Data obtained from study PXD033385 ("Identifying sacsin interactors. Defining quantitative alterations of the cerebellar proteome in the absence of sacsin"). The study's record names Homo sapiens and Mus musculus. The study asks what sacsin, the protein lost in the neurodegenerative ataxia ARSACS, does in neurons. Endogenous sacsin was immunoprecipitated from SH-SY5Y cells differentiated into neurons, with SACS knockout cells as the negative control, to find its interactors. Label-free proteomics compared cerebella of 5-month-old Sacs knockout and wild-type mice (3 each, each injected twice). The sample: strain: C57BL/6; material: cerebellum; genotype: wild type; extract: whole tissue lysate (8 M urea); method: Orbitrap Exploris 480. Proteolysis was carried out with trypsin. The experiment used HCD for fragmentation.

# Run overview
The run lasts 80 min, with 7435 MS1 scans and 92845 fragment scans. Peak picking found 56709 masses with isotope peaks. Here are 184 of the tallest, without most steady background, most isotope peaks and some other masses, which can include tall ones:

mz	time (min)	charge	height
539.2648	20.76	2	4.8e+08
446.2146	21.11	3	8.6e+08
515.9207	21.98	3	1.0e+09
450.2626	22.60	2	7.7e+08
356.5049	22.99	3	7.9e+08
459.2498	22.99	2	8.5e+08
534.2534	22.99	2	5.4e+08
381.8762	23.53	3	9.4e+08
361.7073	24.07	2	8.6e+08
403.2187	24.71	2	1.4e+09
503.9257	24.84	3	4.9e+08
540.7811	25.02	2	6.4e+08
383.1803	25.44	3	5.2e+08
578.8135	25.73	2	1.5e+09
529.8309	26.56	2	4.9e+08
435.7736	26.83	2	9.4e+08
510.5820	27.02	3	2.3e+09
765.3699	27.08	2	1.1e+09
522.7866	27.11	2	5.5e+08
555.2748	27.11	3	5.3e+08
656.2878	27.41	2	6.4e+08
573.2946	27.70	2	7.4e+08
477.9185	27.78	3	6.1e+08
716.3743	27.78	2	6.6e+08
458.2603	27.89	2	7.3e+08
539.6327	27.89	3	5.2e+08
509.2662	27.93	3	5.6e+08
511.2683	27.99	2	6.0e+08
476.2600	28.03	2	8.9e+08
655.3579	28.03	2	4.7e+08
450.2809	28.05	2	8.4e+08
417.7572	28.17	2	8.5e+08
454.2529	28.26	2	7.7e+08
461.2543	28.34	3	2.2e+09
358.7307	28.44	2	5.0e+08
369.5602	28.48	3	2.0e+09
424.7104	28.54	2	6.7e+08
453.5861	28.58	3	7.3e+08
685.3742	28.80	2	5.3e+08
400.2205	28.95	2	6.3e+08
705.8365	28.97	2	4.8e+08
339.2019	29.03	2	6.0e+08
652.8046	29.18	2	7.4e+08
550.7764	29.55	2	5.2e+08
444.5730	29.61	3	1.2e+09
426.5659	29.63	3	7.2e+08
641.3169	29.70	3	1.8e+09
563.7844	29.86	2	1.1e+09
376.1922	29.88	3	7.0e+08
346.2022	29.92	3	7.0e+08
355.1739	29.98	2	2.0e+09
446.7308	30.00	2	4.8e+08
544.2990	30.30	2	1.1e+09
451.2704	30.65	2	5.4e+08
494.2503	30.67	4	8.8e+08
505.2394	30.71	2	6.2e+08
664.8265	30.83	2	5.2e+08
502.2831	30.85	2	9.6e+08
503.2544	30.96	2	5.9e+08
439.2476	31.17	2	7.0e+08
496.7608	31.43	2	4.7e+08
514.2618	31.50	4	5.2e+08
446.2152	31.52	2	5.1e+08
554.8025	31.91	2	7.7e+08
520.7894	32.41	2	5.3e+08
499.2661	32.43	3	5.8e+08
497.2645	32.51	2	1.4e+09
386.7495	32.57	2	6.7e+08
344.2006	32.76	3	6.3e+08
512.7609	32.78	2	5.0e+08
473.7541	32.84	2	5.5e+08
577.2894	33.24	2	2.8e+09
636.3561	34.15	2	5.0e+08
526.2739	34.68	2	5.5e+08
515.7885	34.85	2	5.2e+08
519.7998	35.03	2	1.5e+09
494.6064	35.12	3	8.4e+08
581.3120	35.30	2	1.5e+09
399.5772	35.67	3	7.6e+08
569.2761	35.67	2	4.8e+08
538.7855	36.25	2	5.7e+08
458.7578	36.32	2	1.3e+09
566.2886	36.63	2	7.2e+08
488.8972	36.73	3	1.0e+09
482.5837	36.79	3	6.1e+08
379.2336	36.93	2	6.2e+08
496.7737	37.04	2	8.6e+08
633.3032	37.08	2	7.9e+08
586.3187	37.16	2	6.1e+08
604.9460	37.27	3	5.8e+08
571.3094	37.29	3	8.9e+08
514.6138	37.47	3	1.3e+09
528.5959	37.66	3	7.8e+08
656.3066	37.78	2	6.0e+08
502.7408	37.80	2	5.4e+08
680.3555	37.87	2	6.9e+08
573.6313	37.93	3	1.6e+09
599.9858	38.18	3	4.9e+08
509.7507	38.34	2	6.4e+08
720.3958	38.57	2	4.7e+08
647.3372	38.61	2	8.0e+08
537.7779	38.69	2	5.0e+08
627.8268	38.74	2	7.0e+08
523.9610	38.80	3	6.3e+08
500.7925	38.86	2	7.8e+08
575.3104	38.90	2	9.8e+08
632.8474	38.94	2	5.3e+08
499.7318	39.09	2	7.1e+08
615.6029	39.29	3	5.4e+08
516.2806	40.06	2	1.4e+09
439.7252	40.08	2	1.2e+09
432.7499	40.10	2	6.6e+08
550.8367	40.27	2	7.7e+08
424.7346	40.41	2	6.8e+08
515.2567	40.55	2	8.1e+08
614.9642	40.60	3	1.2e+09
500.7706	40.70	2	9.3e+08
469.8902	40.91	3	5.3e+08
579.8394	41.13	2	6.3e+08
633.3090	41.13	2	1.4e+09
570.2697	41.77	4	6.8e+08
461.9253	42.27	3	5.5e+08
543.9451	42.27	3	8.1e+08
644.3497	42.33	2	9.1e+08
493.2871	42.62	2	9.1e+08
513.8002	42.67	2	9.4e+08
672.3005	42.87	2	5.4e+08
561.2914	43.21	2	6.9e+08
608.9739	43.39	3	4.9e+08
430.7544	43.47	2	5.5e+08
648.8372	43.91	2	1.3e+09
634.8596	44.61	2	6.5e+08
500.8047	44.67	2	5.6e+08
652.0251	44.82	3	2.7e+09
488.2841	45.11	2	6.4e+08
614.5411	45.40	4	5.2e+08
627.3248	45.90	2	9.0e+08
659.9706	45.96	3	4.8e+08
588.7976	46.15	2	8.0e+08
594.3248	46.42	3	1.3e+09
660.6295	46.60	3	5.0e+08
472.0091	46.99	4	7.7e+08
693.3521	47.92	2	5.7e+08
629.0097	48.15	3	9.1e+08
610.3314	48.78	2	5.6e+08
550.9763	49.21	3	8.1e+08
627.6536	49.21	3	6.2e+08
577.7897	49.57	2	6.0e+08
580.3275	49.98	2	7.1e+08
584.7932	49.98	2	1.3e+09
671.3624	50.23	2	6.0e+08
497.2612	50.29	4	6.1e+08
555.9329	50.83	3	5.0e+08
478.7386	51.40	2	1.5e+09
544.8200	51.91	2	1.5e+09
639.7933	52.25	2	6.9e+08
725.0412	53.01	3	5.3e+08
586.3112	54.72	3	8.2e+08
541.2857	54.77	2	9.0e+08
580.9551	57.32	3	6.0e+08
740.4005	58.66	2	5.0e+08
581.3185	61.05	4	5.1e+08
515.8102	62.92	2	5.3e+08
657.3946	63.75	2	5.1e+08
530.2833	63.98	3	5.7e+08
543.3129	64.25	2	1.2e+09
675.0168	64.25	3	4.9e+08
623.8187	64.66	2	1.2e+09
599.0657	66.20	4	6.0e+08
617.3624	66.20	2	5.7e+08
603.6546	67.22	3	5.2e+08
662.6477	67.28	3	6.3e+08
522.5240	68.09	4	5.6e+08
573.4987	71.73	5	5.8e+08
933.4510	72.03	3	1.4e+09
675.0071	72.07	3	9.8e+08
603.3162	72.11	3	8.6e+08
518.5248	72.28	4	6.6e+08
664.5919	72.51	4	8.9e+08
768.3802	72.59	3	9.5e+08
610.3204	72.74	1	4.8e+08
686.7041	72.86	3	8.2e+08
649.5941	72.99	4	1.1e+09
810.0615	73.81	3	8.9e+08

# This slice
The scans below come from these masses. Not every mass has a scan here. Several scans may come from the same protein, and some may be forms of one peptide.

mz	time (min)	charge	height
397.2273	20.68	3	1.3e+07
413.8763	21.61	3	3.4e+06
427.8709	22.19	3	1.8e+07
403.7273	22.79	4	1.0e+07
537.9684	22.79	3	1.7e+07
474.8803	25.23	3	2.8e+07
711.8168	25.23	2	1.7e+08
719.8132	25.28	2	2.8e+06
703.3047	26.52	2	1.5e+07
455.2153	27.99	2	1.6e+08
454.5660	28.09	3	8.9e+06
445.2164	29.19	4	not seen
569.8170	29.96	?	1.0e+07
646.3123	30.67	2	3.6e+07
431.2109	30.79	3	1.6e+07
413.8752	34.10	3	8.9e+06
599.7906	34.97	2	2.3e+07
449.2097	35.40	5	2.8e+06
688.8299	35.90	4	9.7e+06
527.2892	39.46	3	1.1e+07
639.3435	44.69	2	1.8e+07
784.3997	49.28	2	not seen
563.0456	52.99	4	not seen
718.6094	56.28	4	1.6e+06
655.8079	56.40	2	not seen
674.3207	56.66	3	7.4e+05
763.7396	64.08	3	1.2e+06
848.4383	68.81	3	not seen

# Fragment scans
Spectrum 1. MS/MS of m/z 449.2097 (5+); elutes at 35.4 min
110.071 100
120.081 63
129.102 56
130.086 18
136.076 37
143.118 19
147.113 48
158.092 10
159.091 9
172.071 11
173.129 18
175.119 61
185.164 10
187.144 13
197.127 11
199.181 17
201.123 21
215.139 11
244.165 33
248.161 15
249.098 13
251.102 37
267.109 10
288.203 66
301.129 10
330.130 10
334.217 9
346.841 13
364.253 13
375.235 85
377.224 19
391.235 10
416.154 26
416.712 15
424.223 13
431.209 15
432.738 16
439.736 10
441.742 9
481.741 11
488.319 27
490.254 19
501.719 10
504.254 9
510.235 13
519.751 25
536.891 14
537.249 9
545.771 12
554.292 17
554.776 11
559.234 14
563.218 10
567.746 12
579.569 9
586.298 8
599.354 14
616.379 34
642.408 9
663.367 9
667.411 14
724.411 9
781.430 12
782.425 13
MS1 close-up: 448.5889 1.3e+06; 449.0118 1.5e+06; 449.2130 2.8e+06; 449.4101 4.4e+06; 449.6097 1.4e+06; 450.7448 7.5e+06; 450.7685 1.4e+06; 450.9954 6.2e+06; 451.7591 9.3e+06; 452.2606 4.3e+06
Annotation:
- y1, 175.119
- y2, 288.203
- y3, 375.235
- y4, 488.319
- y5, 616.379
- y6++, 377.224
- y7++, 441.742
- y8++, 490.254
- y9++, 554.776
- b3, 416.154
- b4, 563.218
- b8++, 510.235
- b9++, 567.746
- y1-NH3, 158.092
- y5-NH3, 599.354
- y7-H2O++, 432.738
- y8-NH3++, 481.741
- y9-H2O++, 545.771
- b8-NH3++, 501.719
- b9-NH3++, 559.234
- a2, 251.102
- internal-LS-CO, 173.129
- internal-LS, 201.123
- internal-EH-H2O, 249.098
- internal-EH, 267.109
- internal-YH, 301.129
- H immonium, 110.071
- F immonium, 120.081
- Y immonium, 136.076
Suggested sequence: DYHFKVDNDEN(-nh3)EHQLSLR
Chance of being right: 70%
Other contenders: anything else 30%

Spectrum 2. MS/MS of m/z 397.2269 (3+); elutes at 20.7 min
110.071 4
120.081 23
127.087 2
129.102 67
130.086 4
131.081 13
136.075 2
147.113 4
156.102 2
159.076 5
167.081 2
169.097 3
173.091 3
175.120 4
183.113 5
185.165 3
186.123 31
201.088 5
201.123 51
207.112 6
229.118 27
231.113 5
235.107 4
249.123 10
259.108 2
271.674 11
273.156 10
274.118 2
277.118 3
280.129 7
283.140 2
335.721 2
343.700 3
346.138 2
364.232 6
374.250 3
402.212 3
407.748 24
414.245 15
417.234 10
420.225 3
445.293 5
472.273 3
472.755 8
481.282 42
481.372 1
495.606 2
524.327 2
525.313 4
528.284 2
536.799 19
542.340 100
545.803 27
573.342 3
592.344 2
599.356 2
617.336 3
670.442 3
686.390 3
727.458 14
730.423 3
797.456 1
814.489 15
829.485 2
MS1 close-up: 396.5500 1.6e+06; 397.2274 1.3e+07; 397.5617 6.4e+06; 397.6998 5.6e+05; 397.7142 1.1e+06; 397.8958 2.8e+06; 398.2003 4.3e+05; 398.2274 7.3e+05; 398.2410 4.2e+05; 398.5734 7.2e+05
Annotation:
- y1, 147.113
- y3, 374.250
- y5, 542.340
- y5++, 271.674
- y6, 670.442
- y6++, 335.721
- y7, 727.458
- y7++, 364.232
- y8, 814.489
- y8++, 407.748
- y9++, 481.282
- y10++, 545.803
- b2, 229.118
- y1-H2O, 129.102
- y1-NH3, 130.086
- y5-NH3, 525.313
- y8-NH3, 797.456
- y9-H2O++, 472.273
- y10-H2O++, 536.799
- a2, 201.123
- internal-PA, 169.097
- internal-GK, 186.123
- internal-FS-CO, 207.112
- internal-FS, 235.107
- internal-EF-CO, 249.123
- internal-EF-H2O, 259.108
- internal-SGK, 273.156
- internal-EF, 277.118
- internal-FSGK, 420.225
- F immonium, 120.081
Suggested sequence: VEFSGKPAARK
Chance of being right: 99%

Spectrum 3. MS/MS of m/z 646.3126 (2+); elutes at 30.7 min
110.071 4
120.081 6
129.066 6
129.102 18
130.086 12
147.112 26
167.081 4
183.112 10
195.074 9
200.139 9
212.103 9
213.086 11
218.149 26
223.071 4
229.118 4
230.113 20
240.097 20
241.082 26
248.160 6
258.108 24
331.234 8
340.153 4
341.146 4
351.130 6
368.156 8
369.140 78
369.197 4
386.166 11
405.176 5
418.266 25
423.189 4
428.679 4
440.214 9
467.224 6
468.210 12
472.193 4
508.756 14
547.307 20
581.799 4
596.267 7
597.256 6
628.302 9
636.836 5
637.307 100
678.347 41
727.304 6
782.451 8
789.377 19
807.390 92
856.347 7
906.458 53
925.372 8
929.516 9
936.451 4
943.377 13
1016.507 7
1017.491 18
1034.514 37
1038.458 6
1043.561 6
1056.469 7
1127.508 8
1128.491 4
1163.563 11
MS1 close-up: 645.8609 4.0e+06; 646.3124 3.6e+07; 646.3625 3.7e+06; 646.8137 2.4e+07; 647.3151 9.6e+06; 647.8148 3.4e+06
Annotation:
- y1, 147.112
- y2, 218.149
- y3, 331.234
- y4, 418.266
- y5, 547.307
- y6, 678.347
- y7, 807.390
- y8, 906.458
- y9, 1034.514
- y10, 1163.563
- b2, 258.108
- b3, 386.166
- y1-H2O, 129.102
- y1-NH3, 130.086
- y2-H2O, 200.139
- y7-H2O, 789.377
- y9-H2O, 1016.507
- y9-NH3, 1017.491
- y9-H2O++, 508.756
- b2-H2O, 240.097
- b2-NH3, 241.082
- b3-H2O, 368.156
- b3-NH3, 369.140
- b4-H2O, 467.224
- b4-NH3, 468.210
- b5-H2O, 596.267
- b5-NH3, 597.256
- b6-H2O, 727.304
- b7-H2O, 856.347
- b8-H2O, 943.377
- b9-H2O, 1056.469
- b10-H2O, 1127.508
- b10-NH3, 1128.491
- a2, 230.113
- prec-H2O++, 637.307
- internal-VE, 229.118
Suggested sequence: QEQVEMESLAK
Chance of being right: 99%

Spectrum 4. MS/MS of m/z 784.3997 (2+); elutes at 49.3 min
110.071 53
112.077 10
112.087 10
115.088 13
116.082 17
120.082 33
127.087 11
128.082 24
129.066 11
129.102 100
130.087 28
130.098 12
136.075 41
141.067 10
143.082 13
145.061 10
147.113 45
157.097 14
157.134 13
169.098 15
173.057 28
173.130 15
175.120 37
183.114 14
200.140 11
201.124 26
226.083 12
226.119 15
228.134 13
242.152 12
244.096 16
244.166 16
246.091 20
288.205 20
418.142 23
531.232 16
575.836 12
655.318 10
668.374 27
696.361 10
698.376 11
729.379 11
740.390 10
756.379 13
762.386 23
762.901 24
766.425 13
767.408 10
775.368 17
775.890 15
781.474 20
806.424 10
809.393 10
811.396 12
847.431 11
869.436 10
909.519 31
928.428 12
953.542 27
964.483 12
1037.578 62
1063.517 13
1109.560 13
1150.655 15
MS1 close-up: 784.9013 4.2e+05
Annotation:
- y1, 147.113
- y5, 668.374
- y7, 909.519
- y8, 1037.578
- y9, 1150.655
- y9++, 575.836
- y11++, 698.376
- b1, 173.057
- b3, 418.142
- b4, 531.232
- y1-H2O, 129.102
- y1-NH3, 130.087
- a1, 145.061
- prec-NH3++, 775.890
- R-NH3 immonium, 112.087
- Y immonium, 136.075
Suggested sequence: (carb)-EMNIQQLTTYRK
Chance of being right: 90%

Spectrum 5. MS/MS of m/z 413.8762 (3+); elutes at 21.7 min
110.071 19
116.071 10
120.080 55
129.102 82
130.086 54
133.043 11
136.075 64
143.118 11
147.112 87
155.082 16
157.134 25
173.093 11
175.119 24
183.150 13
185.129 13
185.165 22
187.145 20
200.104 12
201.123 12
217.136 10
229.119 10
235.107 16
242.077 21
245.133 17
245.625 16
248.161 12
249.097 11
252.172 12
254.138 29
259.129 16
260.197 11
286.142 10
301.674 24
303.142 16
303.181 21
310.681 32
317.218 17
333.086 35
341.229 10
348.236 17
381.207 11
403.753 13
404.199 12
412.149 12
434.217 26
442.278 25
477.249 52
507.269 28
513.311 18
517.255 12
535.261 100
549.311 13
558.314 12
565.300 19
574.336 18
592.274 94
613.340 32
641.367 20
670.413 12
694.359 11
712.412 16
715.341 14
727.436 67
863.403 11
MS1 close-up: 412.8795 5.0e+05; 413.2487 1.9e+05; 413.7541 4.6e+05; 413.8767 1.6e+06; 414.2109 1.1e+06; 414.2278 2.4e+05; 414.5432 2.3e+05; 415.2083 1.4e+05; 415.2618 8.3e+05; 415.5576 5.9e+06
Annotation:
- y1, 147.112
- y2, 260.197
- y3, 317.218
- y4, 477.249
- y5, 592.274
- b3, 434.217
- b4, 535.261
- y1-H2O, 129.102
- y1-NH3, 130.086
- b2-NH3, 303.142
- b4-H2O, 517.255
- b4-H2O++, 259.129
- a4, 507.269
- internal-DC(cam)G, 333.086
- C(cam) immonium, 133.043
- Y immonium, 136.075
Suggested sequence: YRNTLDC(cam)GLK
Chance of being right: 99%

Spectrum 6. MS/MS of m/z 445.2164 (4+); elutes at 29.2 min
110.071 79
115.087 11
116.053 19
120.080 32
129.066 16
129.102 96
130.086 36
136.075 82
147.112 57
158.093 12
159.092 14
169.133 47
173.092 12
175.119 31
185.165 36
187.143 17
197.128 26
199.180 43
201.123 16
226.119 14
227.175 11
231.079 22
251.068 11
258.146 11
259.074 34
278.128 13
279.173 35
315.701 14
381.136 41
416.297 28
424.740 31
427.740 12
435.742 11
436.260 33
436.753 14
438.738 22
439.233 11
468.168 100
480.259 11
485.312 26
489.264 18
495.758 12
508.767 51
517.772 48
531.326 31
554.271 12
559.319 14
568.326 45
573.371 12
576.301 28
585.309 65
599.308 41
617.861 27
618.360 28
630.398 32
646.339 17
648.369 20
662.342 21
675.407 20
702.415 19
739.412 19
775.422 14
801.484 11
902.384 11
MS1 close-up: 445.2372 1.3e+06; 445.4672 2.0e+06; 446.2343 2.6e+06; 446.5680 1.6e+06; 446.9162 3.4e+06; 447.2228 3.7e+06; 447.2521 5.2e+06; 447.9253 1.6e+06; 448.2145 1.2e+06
Annotation:
- y1, 175.119
- y2, 278.128
- y3, 381.136
- y4, 468.168
- y8, 902.384
- b7, 739.412
- b8++, 438.738
- b9++, 489.264
- b10++, 517.772
- b11++, 599.308
- y1-NH3, 158.093
- b9-H2O++, 480.259
- b10-H2O++, 508.767
- H immonium, 110.071
- Y immonium, 136.075
Suggested sequence: VSRELPGHTGYLSCCR
Chance of being right: 99%

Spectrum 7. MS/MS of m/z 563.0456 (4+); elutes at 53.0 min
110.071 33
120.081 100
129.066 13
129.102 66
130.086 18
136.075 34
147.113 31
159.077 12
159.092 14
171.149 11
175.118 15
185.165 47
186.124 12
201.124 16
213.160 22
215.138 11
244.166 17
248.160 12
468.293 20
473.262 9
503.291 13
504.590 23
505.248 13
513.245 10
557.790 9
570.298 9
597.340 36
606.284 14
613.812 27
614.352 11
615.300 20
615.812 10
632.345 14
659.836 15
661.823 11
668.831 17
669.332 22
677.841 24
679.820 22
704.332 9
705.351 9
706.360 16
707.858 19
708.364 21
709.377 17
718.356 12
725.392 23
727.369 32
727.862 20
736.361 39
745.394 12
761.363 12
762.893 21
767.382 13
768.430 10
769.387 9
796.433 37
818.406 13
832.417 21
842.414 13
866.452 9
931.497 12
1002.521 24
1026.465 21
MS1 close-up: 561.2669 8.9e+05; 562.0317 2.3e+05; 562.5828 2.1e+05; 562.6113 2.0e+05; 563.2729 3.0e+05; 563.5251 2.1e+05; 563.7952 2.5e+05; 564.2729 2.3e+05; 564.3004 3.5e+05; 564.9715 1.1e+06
Annotation:
- y1, 147.113
- y4, 503.291
- y5, 632.345
- y7, 832.417
- y8, 931.497
- y9, 1002.521
- y10++, 570.298
- y11++, 613.812
- y12++, 677.841
- y13++, 727.369
- y14++, 762.893
- b4, 468.293
- b5, 597.340
- b6, 725.392
- b7, 796.433
- b12++, 659.836
- b13++, 709.377
- b13+++, 473.262
- y1-H2O, 129.102
- y1-NH3, 130.086
- y5-NH3, 615.300
- y12-H2O++, 668.831
- y12-NH3++, 669.332
- y13-H2O++, 718.356
- y15-NH3++, 818.406
- b6-NH3, 708.364
- b11-NH3++, 615.812
- H immonium, 110.071
Suggested sequence: (fo)-LRGIEQAVQSHAVAEEEARK
Chance of being right: 75%
Other contenders: anything else 25%

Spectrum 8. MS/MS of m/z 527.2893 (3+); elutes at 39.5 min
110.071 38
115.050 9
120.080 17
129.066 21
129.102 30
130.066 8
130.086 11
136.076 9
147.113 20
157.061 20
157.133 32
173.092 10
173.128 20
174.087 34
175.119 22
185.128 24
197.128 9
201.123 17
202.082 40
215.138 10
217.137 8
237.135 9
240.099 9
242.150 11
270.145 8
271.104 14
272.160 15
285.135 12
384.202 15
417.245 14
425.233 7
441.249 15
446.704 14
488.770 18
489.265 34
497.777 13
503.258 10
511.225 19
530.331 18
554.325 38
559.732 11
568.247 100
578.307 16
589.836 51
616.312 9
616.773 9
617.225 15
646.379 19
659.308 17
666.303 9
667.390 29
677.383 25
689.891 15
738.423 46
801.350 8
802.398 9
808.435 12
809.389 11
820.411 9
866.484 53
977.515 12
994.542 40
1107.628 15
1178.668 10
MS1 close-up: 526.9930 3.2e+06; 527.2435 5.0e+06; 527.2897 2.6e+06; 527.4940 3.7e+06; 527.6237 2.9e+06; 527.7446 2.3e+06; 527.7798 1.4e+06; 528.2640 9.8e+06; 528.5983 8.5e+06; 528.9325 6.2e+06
Annotation:
- y1, 175.119
- y3, 417.245
- y4, 530.331
- y5, 667.390
- y6, 738.423
- y7, 866.484
- y8, 994.542
- y8++, 497.777
- y9, 1107.628
- y9++, 554.325
- y10, 1178.668
- y10++, 589.836
- y11++, 646.379
- y12++, 689.891
- b2, 202.082
- y7-NH3++, 425.233
- y8-NH3, 977.515
- y8-H2O++, 488.770
- y8-NH3++, 489.265
- b3-H2O, 271.104
- a2, 174.087
- internal-LA-CO, 157.133
- internal-SL-CO, 173.128
- internal-LA, 185.128
- internal-SL, 201.123
- internal-LQ, 242.150
- internal-SLA, 272.160
- internal-ALQQ, 441.249
- H immonium, 110.071
Suggested sequence: NSSLALQQAHLLER
Chance of being right: 99%

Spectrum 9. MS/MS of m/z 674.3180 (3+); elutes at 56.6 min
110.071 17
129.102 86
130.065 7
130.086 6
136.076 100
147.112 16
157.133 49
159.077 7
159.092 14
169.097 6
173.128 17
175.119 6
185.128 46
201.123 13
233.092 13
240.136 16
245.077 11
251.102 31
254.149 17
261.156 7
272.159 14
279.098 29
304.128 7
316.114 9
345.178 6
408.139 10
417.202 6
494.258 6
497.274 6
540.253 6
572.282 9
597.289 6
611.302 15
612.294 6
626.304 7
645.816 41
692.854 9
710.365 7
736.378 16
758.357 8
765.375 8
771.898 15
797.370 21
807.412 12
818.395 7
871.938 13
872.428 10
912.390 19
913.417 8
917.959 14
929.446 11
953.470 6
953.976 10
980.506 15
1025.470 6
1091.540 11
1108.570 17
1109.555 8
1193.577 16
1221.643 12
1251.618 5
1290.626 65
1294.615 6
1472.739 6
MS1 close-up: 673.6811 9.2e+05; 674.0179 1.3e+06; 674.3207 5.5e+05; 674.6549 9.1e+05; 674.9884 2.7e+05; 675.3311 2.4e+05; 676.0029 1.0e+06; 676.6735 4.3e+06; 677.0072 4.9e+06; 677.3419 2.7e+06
Annotation:
- y1, 147.112
- y2, 261.156
- y6, 765.375
- y8, 980.506
- y9, 1108.570
- y10, 1221.643
- y11++, 692.854
- y12++, 736.378
- y13++, 771.898
- y14++, 807.412
- y15++, 871.938
- y16++, 929.446
- b2, 279.098
- b3, 408.139
- y1-H2O, 129.102
- y1-NH3, 130.086
- y9-NH3, 1091.540
- a2, 251.102
- internal-DEA, 316.114
- Y immonium, 136.076
Suggested sequence: YDEAASYIQSKFEDLNK
Chance of being right: 99%

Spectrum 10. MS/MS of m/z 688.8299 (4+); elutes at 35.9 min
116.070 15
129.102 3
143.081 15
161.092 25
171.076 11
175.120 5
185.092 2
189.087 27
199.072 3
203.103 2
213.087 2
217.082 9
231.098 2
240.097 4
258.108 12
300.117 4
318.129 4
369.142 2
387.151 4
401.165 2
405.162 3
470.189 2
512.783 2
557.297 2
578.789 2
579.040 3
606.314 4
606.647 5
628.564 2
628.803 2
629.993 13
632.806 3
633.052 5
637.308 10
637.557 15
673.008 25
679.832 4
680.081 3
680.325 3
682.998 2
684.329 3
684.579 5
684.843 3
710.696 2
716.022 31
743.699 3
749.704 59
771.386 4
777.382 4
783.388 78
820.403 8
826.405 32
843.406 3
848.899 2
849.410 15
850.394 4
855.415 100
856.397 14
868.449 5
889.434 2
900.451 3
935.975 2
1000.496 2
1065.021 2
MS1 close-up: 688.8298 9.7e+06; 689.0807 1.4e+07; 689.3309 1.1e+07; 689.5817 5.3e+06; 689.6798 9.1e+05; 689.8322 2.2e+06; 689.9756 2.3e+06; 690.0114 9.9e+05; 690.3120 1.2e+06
Annotation:
- y1, 175.120
- y8, 868.449
- y9++, 512.783
- y15+++, 557.297
- y16+++, 606.314
- y17+++, 629.993
- y18+++, 673.008
- y19+++, 716.022
- y20+++, 749.704
- y21+++, 783.388
- y22+++, 826.405
- y23+++, 855.415
- b2, 189.087
- b4, 405.162
- y16-NH3++, 900.451
- y17-NH3++, 935.975
- y18-NH3++, 1000.496
- y19-NH3++, 1065.021
- b2-H2O, 171.076
- b3-H2O, 258.108
- b4-H2O, 387.151
- a2, 161.092
- prec-H2O++++, 684.329
- prec-NH3++++, 684.579
- internal-AA, 143.081
- internal-TT-H2O, 185.092
- internal-SE-H2O, 199.072
- internal-TT, 203.103
- internal-ET-H2O, 213.087
- internal-SE, 217.082
- internal-ET, 231.098
- internal-TSE-H2O, 300.117
- internal-TSE, 318.129
- y16+++ M+1, 606.647
Suggested sequence: STSETTEEAFSSSVRERPPEEVAAR
Chance of being right: 99%

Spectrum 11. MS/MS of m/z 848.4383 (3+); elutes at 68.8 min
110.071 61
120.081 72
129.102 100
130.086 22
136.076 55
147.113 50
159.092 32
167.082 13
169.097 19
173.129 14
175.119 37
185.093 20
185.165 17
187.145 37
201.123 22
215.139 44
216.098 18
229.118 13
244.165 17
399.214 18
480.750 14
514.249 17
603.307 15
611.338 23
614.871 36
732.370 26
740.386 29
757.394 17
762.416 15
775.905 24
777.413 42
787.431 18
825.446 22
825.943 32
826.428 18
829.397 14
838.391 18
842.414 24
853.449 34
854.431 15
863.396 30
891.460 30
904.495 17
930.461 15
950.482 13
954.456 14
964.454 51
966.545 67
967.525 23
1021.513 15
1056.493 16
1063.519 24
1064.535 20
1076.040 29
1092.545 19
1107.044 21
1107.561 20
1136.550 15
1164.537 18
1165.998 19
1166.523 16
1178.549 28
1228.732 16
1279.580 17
Annotation:
- y1, 175.119
- y6, 732.370
- y7, 863.396
- y8, 964.454
- y9, 1063.519
- y10, 1178.549
- y11, 1279.580
- b6, 740.386
- b7, 853.449
- b8, 966.545
- b19-NH3++, 1076.040
- prec-NH3+++, 842.414
- internal-PSITD, 514.249
- Y immonium, 136.076
Suggested sequence: IYRGYSLLPSITDVTMENNLSR with an M+1 precursor
Chance of being right: 90%

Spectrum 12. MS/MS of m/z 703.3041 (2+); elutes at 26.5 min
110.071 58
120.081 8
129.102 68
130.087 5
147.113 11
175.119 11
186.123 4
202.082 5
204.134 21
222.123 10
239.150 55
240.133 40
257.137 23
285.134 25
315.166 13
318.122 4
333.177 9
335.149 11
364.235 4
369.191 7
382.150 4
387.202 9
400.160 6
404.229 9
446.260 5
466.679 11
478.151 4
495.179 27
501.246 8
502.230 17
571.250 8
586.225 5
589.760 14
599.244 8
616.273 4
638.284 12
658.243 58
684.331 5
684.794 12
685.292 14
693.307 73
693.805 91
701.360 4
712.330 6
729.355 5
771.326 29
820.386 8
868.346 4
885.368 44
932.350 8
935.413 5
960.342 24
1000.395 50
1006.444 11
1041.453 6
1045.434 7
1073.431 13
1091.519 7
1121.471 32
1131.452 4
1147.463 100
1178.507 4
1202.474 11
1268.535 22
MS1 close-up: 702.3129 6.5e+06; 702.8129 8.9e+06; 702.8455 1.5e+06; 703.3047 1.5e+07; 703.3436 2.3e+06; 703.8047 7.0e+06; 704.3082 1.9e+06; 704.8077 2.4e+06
Annotation:
- y1, 147.113
- y2, 204.134
- y3, 333.177
- y4, 446.260
- y8, 820.386
- y9, 935.413
- y10, 1006.444
- y11, 1121.471
- y12, 1268.535
- b2, 285.134
- b3, 400.160
- b5, 586.225
- b9, 960.342
- b10, 1073.431
- b11, 1202.474
- y1-H2O, 129.102
- y1-NH3, 130.087
- y2-H2O, 186.123
- y3-H2O, 315.166
- b3-H2O, 382.150
- a2, 257.137
- a9, 932.350
- a10, 1045.434
- H immonium, 110.071
- F immonium, 120.081
Suggested sequence: HFDADGN(-nh3)GYIEGK
Chance of being right: 70%
Other contenders: anything else 30%

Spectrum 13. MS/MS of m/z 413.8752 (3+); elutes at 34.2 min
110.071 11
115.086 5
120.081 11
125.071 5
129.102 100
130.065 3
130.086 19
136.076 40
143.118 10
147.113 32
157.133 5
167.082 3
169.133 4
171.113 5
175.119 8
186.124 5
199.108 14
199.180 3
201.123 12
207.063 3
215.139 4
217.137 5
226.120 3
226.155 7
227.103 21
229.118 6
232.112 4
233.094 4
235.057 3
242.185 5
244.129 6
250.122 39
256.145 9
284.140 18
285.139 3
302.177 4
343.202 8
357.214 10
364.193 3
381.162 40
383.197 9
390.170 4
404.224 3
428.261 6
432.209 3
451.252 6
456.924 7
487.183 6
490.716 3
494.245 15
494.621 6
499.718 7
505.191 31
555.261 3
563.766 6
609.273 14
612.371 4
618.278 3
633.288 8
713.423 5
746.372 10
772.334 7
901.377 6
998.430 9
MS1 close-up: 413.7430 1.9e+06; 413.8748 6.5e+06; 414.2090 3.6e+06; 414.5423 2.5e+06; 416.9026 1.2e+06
Annotation:
- y1, 147.113
- y2, 250.122
- y3, 381.162
- y4, 494.245
- y5, 609.273
- y6, 772.334
- y7, 901.377
- y8, 998.430
- y8++, 499.718
- y9++, 563.766
- b2, 242.185
- b6, 746.372
- y1-H2O, 129.102
- y1-NH3, 130.086
- y2-H2O, 232.112
- y2-NH3, 233.094
- y8-H2O++, 490.716
- b4-NH3, 451.252
- internal-PEYD, 505.191
- internal-PEYDI, 618.278
- Y immonium, 136.076
Suggested sequence: LKPEYDIMCK
Chance of being right: 99%

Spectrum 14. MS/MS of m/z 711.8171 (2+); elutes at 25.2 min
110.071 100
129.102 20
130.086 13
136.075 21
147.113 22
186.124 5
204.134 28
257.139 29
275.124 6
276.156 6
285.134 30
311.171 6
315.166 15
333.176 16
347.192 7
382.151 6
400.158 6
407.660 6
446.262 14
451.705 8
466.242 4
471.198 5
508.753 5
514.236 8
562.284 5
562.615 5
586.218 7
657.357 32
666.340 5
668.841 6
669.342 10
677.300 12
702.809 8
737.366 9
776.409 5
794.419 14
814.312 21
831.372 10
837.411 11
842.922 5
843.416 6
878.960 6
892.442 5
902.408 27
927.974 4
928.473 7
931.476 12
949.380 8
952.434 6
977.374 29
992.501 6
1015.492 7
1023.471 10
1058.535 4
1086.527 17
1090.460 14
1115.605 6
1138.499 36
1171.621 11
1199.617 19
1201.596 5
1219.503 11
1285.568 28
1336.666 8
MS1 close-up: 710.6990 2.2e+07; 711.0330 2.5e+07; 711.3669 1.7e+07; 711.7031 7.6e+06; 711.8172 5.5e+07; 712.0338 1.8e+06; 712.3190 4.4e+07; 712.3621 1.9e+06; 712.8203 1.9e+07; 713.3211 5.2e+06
Annotation:
- y1, 147.113
- y2, 204.134
- y3, 333.176
- y4, 446.262
- y6, 666.340
- y8, 837.411
- y9, 952.434
- y10, 1023.471
- y11, 1138.499
- y12, 1285.568
- b2, 285.134
- b3, 400.158
- b4, 471.198
- b5, 586.218
- b8, 814.312
- b8++, 407.660
- b9, 977.374
- b10, 1090.460
- b11, 1219.503
- y1-H2O, 129.102
- y1-NH3, 130.086
- y2-H2O, 186.124
- y3-H2O, 315.166
- b3-H2O, 382.151
- a2, 257.139
- a9, 949.380
- prec-H2O++, 702.809
- H immonium, 110.071
- Y immonium, 136.075
Suggested sequence: HFDADGNGYIEGK
Chance of being right: 99%
Likely co-fragmented peptide: RDQNYPGAIAIHHPNVAEK (3+), giving y2 276.156, y3 347.192, b4 514.236, y6 657.357, b5 677.300, y7 794.419, b7 831.372, b8 902.408, y8 931.476, b9 1015.492, b10 1086.527, b11 1199.617, b12 1336.666

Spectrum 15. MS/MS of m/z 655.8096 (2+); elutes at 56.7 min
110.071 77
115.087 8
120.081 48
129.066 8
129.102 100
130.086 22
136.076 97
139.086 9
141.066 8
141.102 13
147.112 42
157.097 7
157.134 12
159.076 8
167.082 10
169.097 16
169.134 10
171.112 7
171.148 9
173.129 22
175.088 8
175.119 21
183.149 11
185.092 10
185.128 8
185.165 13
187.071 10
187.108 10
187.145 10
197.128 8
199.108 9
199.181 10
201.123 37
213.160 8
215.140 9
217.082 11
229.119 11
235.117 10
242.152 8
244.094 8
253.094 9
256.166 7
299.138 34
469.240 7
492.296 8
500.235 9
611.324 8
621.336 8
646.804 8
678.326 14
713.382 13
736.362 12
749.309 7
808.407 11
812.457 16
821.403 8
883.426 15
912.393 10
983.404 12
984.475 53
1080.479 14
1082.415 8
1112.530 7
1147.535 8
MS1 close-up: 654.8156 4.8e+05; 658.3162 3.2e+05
Annotation:
- y1, 175.119
- y4, 492.296
- y5, 621.336
- y6, 736.362
- y7, 883.426
- y8, 984.475
- y9, 1147.535
- a2, 299.138
- prec-H2O++, 646.804
- F immonium, 120.081
- Y immonium, 136.076
Suggested sequence: YYTFDEAFVR
Chance of being right: 90%

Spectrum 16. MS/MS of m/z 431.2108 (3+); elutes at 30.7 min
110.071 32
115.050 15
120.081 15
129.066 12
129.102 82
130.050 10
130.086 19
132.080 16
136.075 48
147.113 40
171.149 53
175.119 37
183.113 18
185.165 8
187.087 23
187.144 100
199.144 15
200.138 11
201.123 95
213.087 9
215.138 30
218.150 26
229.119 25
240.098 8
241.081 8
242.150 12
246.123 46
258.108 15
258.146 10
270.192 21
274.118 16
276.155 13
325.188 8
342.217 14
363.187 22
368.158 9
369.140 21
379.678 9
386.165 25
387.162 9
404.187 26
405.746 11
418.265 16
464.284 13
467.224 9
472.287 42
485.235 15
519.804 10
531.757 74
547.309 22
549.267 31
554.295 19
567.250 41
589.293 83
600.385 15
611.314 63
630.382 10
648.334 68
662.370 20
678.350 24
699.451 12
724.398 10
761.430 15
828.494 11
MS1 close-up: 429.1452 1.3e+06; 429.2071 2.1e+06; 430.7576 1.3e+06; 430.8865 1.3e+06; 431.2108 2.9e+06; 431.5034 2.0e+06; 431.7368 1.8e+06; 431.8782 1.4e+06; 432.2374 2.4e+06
The same neutral mass as scan 3, in a different charge state and at about the same time. Shared peaks include scan 3's b2, b3, y1, y2, y4, y5 and y6.
Annotation:
- y1, 147.113
- y2, 218.150
- y4, 418.265
- y5, 547.309
- y6, 678.350
- b2, 258.108
- b3, 386.165
- b4, 485.235
- y1-H2O, 129.102
- y1-NH3, 130.086
- y2-H2O, 200.138
- y2-NH3, 201.123
- b2-H2O, 240.098
- b2-NH3, 241.081
- b3-H2O, 368.158
- b3-NH3, 369.140
- b4-H2O, 467.224
Suggested sequence: QEQVEMESLAK
Chance of being right: 99%

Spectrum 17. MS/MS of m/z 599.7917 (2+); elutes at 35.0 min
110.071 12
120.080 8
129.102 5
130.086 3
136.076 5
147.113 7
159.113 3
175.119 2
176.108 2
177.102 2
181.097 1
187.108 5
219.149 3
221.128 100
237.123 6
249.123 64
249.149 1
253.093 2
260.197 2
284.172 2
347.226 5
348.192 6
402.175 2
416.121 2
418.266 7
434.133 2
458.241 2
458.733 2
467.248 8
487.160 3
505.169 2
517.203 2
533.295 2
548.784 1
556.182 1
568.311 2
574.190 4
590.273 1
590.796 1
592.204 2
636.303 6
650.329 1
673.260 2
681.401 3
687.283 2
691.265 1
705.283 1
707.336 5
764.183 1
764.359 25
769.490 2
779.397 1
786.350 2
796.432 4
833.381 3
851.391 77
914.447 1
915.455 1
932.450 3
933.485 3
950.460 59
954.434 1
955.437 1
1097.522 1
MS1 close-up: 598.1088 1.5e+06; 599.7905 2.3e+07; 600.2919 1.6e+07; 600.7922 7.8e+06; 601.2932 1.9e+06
Annotation:
- y1, 147.113
- y2, 260.197
- y3, 347.226
- y4, 418.266
- y5, 533.295
- y6, 636.303
- y7, 707.336
- y8, 764.359
- y9, 851.391
- y10, 950.460
- y11, 1097.522
- b2, 249.123
- b3, 348.192
- y1-H2O, 129.102
- y1-NH3, 130.086
- y9-H2O, 833.381
- y10-H2O, 932.450
- a2, 221.128
- internal-VS-CO, 159.113
- internal-VS, 187.108
- F immonium, 120.080
Suggested sequence: TFVSGACDASIK
Chance of being right: 99%

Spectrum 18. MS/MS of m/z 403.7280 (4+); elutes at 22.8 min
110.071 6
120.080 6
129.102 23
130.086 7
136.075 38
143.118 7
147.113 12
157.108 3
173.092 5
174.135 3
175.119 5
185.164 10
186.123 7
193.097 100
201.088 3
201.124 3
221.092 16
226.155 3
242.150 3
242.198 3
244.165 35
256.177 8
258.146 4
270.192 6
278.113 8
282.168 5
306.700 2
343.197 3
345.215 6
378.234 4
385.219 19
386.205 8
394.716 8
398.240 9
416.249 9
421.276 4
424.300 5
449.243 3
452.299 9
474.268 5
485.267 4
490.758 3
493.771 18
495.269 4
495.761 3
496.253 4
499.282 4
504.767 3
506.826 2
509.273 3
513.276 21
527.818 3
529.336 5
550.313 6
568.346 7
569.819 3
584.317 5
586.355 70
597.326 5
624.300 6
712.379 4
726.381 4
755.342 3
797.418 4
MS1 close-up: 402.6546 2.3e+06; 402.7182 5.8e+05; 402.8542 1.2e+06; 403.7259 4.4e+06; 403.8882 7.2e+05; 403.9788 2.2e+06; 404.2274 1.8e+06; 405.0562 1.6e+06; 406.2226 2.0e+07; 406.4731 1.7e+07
Annotation:
- y1, 147.113
- y4, 474.268
- y8++, 493.771
- y9++, 550.313
- b2, 270.192
- b3, 385.219
- b4, 513.276
- b9++, 569.819
- y1-H2O, 129.102
- y1-NH3, 130.086
- y2-NH3, 258.146
- y3-NH3, 386.205
- b4-H2O, 495.269
- b4-NH3, 496.253
- b8-NH3++, 504.767
- a2, 242.198
Suggested sequence: RIDQLNRELAQQK
Chance of being right: 99%
Likely co-fragmented peptide: GYGIATPK (2+), giving b2 221.092, y2 244.165, b3 278.113, y3 345.215, y4 416.249, y5 529.336, y6 586.355

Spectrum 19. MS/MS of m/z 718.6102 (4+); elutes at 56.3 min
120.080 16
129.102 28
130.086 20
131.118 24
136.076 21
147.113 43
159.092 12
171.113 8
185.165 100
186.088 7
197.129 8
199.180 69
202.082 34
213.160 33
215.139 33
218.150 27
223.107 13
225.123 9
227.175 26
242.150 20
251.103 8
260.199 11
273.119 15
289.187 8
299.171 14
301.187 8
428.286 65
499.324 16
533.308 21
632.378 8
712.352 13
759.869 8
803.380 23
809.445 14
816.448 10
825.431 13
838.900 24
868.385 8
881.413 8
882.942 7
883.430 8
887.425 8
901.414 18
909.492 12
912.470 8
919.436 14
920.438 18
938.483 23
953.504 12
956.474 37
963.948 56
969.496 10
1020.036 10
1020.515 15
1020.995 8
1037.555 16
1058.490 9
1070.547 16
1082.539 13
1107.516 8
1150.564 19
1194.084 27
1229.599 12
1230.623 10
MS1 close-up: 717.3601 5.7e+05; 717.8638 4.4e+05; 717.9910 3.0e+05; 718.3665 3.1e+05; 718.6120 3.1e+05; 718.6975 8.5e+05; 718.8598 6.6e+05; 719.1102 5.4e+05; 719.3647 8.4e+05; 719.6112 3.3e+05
Annotation:
- y1, 147.113
- y2, 218.150
- y3, 289.187
- y8, 816.448
- y9, 953.504
- y10, 1082.539
- y13++, 759.869
- y14++, 803.380
- y16++, 920.438
- y17++, 963.948
- b14++, 838.900
- y1-H2O, 129.102
- y1-NH3, 130.086
- F immonium, 120.080
- Y immonium, 136.076
Suggested sequence: DINTFKLLSYASYC(cam)IEHGDLELAAK
Chance of being right: 90%

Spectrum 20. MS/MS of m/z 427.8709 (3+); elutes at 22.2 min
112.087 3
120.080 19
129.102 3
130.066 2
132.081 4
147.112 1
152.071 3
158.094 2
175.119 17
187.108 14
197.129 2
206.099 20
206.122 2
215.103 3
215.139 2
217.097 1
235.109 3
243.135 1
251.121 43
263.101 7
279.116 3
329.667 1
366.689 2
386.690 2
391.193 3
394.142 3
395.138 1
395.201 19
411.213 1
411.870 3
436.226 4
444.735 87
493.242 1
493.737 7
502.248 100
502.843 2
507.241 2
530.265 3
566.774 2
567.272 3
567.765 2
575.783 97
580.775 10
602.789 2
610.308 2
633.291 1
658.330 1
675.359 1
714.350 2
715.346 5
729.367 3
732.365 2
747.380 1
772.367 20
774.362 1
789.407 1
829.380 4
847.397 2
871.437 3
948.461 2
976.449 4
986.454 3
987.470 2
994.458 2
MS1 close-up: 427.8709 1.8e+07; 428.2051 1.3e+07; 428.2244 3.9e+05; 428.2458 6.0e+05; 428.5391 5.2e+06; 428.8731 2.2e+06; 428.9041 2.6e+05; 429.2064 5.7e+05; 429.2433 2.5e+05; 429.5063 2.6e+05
Annotation:
- y1, 175.119
- y3, 391.193
- y5, 675.359
- y6++, 366.689
- y7++, 395.201
- y8++, 444.735
- y9++, 502.248
- y10++, 575.783
- b2, 279.116
- b3, 394.142
- y1-NH3, 158.094
- y4-NH3, 530.265
- y5-NH3, 658.330
- y5-NH3++, 329.667
- y6-NH3, 715.346
- y7-NH3, 772.367
- y7-NH3++, 386.690
- y8-NH3, 871.437
- y8-NH3++, 436.226
- y9-H2O++, 493.242
- y9-NH3++, 493.737
- y10-H2O++, 566.774
- y10-NH3++, 567.272
- a2, 251.121
- internal-DV-CO, 187.108
- internal-DV, 215.103
- internal-FD-CO, 235.109
- internal-FD, 263.101
- R-NH3 immonium, 112.087
- F immonium, 120.080
Suggested sequence: MFDVGGQRSER
Chance of being right: 99%

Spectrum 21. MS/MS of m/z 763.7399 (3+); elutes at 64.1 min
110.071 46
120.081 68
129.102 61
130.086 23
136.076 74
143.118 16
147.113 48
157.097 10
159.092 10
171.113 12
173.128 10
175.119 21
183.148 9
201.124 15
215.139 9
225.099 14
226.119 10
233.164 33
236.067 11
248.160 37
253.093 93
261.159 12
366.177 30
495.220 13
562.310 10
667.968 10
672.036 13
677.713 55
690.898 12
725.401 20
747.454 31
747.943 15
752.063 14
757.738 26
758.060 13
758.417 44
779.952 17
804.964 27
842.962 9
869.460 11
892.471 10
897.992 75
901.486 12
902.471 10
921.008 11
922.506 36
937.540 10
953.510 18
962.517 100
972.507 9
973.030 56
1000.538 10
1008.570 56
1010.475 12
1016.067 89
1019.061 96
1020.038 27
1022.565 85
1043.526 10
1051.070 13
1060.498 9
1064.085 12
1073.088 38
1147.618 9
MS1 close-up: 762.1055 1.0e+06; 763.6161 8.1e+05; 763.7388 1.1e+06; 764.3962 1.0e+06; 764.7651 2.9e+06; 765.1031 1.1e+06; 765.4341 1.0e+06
Annotation:
- y1, 175.119
- y8, 937.540
- y12++, 690.898
- y13++, 747.454
- y14++, 804.964
- y15++, 897.992
- y16++, 962.517
- y17++, 1019.061
- b2, 253.093
- b3, 366.177
- b4, 495.220
- b8, 1010.475
- y16-H2O++, 953.510
- a2, 225.099
- prec-H2O+++, 757.738
- prec-NH3+++, 758.060
- H immonium, 110.071
- W immonium, 159.092
Suggested sequence: DHLEWDLTVSRPLNVELPR
Chance of being right: 99%

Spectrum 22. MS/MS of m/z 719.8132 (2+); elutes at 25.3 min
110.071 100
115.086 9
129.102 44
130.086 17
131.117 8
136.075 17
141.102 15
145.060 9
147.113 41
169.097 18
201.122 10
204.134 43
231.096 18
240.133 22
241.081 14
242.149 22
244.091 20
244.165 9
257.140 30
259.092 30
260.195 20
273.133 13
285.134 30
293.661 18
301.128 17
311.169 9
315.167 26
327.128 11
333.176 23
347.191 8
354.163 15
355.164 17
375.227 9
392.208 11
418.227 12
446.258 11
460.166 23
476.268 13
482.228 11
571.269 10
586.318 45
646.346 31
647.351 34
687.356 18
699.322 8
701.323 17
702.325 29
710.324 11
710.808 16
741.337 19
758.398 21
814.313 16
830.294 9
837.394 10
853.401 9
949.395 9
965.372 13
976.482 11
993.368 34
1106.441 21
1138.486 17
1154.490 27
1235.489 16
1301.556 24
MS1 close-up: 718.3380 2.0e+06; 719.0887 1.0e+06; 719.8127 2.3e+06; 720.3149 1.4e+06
Annotation: no assignments
Suggested sequence: not identified

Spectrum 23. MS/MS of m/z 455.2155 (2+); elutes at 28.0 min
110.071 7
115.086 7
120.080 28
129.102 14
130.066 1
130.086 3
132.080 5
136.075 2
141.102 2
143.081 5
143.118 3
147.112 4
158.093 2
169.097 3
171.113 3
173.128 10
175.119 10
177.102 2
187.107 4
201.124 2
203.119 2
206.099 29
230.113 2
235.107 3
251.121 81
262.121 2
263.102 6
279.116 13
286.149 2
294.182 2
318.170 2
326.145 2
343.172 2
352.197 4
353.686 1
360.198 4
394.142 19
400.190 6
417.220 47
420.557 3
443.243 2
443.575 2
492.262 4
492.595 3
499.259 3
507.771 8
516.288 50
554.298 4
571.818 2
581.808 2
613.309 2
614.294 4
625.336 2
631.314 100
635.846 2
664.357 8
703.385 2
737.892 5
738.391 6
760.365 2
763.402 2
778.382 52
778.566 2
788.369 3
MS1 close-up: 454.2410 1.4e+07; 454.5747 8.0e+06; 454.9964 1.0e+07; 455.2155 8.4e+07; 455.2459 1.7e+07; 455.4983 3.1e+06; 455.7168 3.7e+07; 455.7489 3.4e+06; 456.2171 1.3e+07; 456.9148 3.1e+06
Compared with scan 20, this peptide measures about 372.17 Da lighter. Shared peaks include scan 20's b2, b3 and y1.
Annotation:
- y1, 175.119
- y3, 360.198
- y4, 417.220
- y5, 516.288
- y6, 631.314
- y7, 778.382
- b2, 279.116
- b3, 394.142
- y1-NH3, 158.093
- y2-NH3, 286.149
- y3-NH3, 343.172
- y4-NH3, 400.190
- y5-NH3, 499.259
- y6-H2O, 613.309
- y6-NH3, 614.294
- y7-H2O, 760.365
- a2, 251.121
- internal-FD-CO, 235.107
- internal-FD, 263.102
- F immonium, 120.080
Suggested sequence: MFDVGGQR
Chance of being right: 99%

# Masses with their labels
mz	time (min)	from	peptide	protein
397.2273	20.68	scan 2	VEFSGKPAARK	Nono
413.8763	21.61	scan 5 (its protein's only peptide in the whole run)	YRNTLDC(cam)GLK	Slc25a1 (rests on one peptide)
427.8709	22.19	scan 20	MFDVGGQRSER	Gnai2 (or a close relative)
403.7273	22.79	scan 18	RIDQLNRELAQQK	Immt
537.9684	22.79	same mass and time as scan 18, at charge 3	RIDQLNRELAQQK	Immt
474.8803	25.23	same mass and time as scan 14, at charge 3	HFDADGNGYIEGK	Calb2
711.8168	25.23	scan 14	HFDADGNGYIEGK	Calb2
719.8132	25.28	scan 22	unlabelled	-
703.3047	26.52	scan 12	HFDADGN(-nh3)GYIEGK (uncertain)	Calb2, if the peptide is right
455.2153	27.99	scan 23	MFDVGGQR	Gnai2 (or a close relative)
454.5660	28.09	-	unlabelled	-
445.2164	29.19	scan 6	VSRELPGHTGYLSCCR	Gnb2 (or a close relative)
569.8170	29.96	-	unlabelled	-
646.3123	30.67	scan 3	QEQVEMESLAK	Immt
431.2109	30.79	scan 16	QEQVEMESLAK	Immt
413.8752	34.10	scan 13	LKPEYDIMCK	Ola1
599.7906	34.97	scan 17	TFVSGACDASIK	Gnb2
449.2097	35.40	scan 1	DYHFKVDNDEN(-nh3)EHQLSLR (uncertain)	Npm1, if the peptide is right
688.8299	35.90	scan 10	STSETTEEAFSSSVRERPPEEVAAR	Immt
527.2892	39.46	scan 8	NSSLALQQAHLLER	Htt
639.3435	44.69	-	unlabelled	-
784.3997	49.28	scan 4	(carb)-EMNIQQLTTYRK	Calb2
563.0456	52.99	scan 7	(fo)-LRGIEQAVQSHAVAEEEARK (uncertain)	Immt, if the peptide is right
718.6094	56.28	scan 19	DINTFKLLSYASYC(cam)IEHGDLELAAK	Immt
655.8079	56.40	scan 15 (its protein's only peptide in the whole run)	YYTFDEAFVR	Fibp (rests on one peptide)
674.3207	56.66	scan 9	YDEAASYIQSKFEDLNK	Gnai2
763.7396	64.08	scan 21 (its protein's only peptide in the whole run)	DHLEWDLTVSRPLNVELPR	Porcn (rests on one peptide)
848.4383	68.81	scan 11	IYRGYSLLPSITDVTMENNLSR with an M+1 precursor	Htt

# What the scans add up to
- Scans 3, 10, 16, 18 and 19: 4 peptides of MICOS complex subunit Mic60 (Immt, Q8CAQ8). These scans cover residues 180-204, 211-221, 410-422 and 683-707 of its 757 residues. Scan 7 may belong here too.
- Scans 4 and 14: 2 peptides of Calretinin (Calb2, Q08331). These scans cover residues 27-39 and 234-245 of its 271 residues. Scan 12 may belong here too.
- Scans 6 and 17: 2 peptides of Guanine nucleotide-binding protein G(I)/G(S)/G(T) subunit beta-2 (Gnb2, P62880). These scans cover residues 135-150 and 198-209 of its 340 residues. 1 of the peptides could also come from a close relative.
- Scans 8 and 11: 2 peptides of Huntingtin (Htt, P42859). These scans cover residues 599-612 and 963-984 of its 3119 residues.
- Scans 9, 20 and 23: 3 peptides of Guanine nucleotide-binding protein G(i) subunit alpha-2 (Gnai2, P08752). These scans cover residues 199-209 and 297-313 of its 355 residues. 2 of the peptides could also come from a close relative.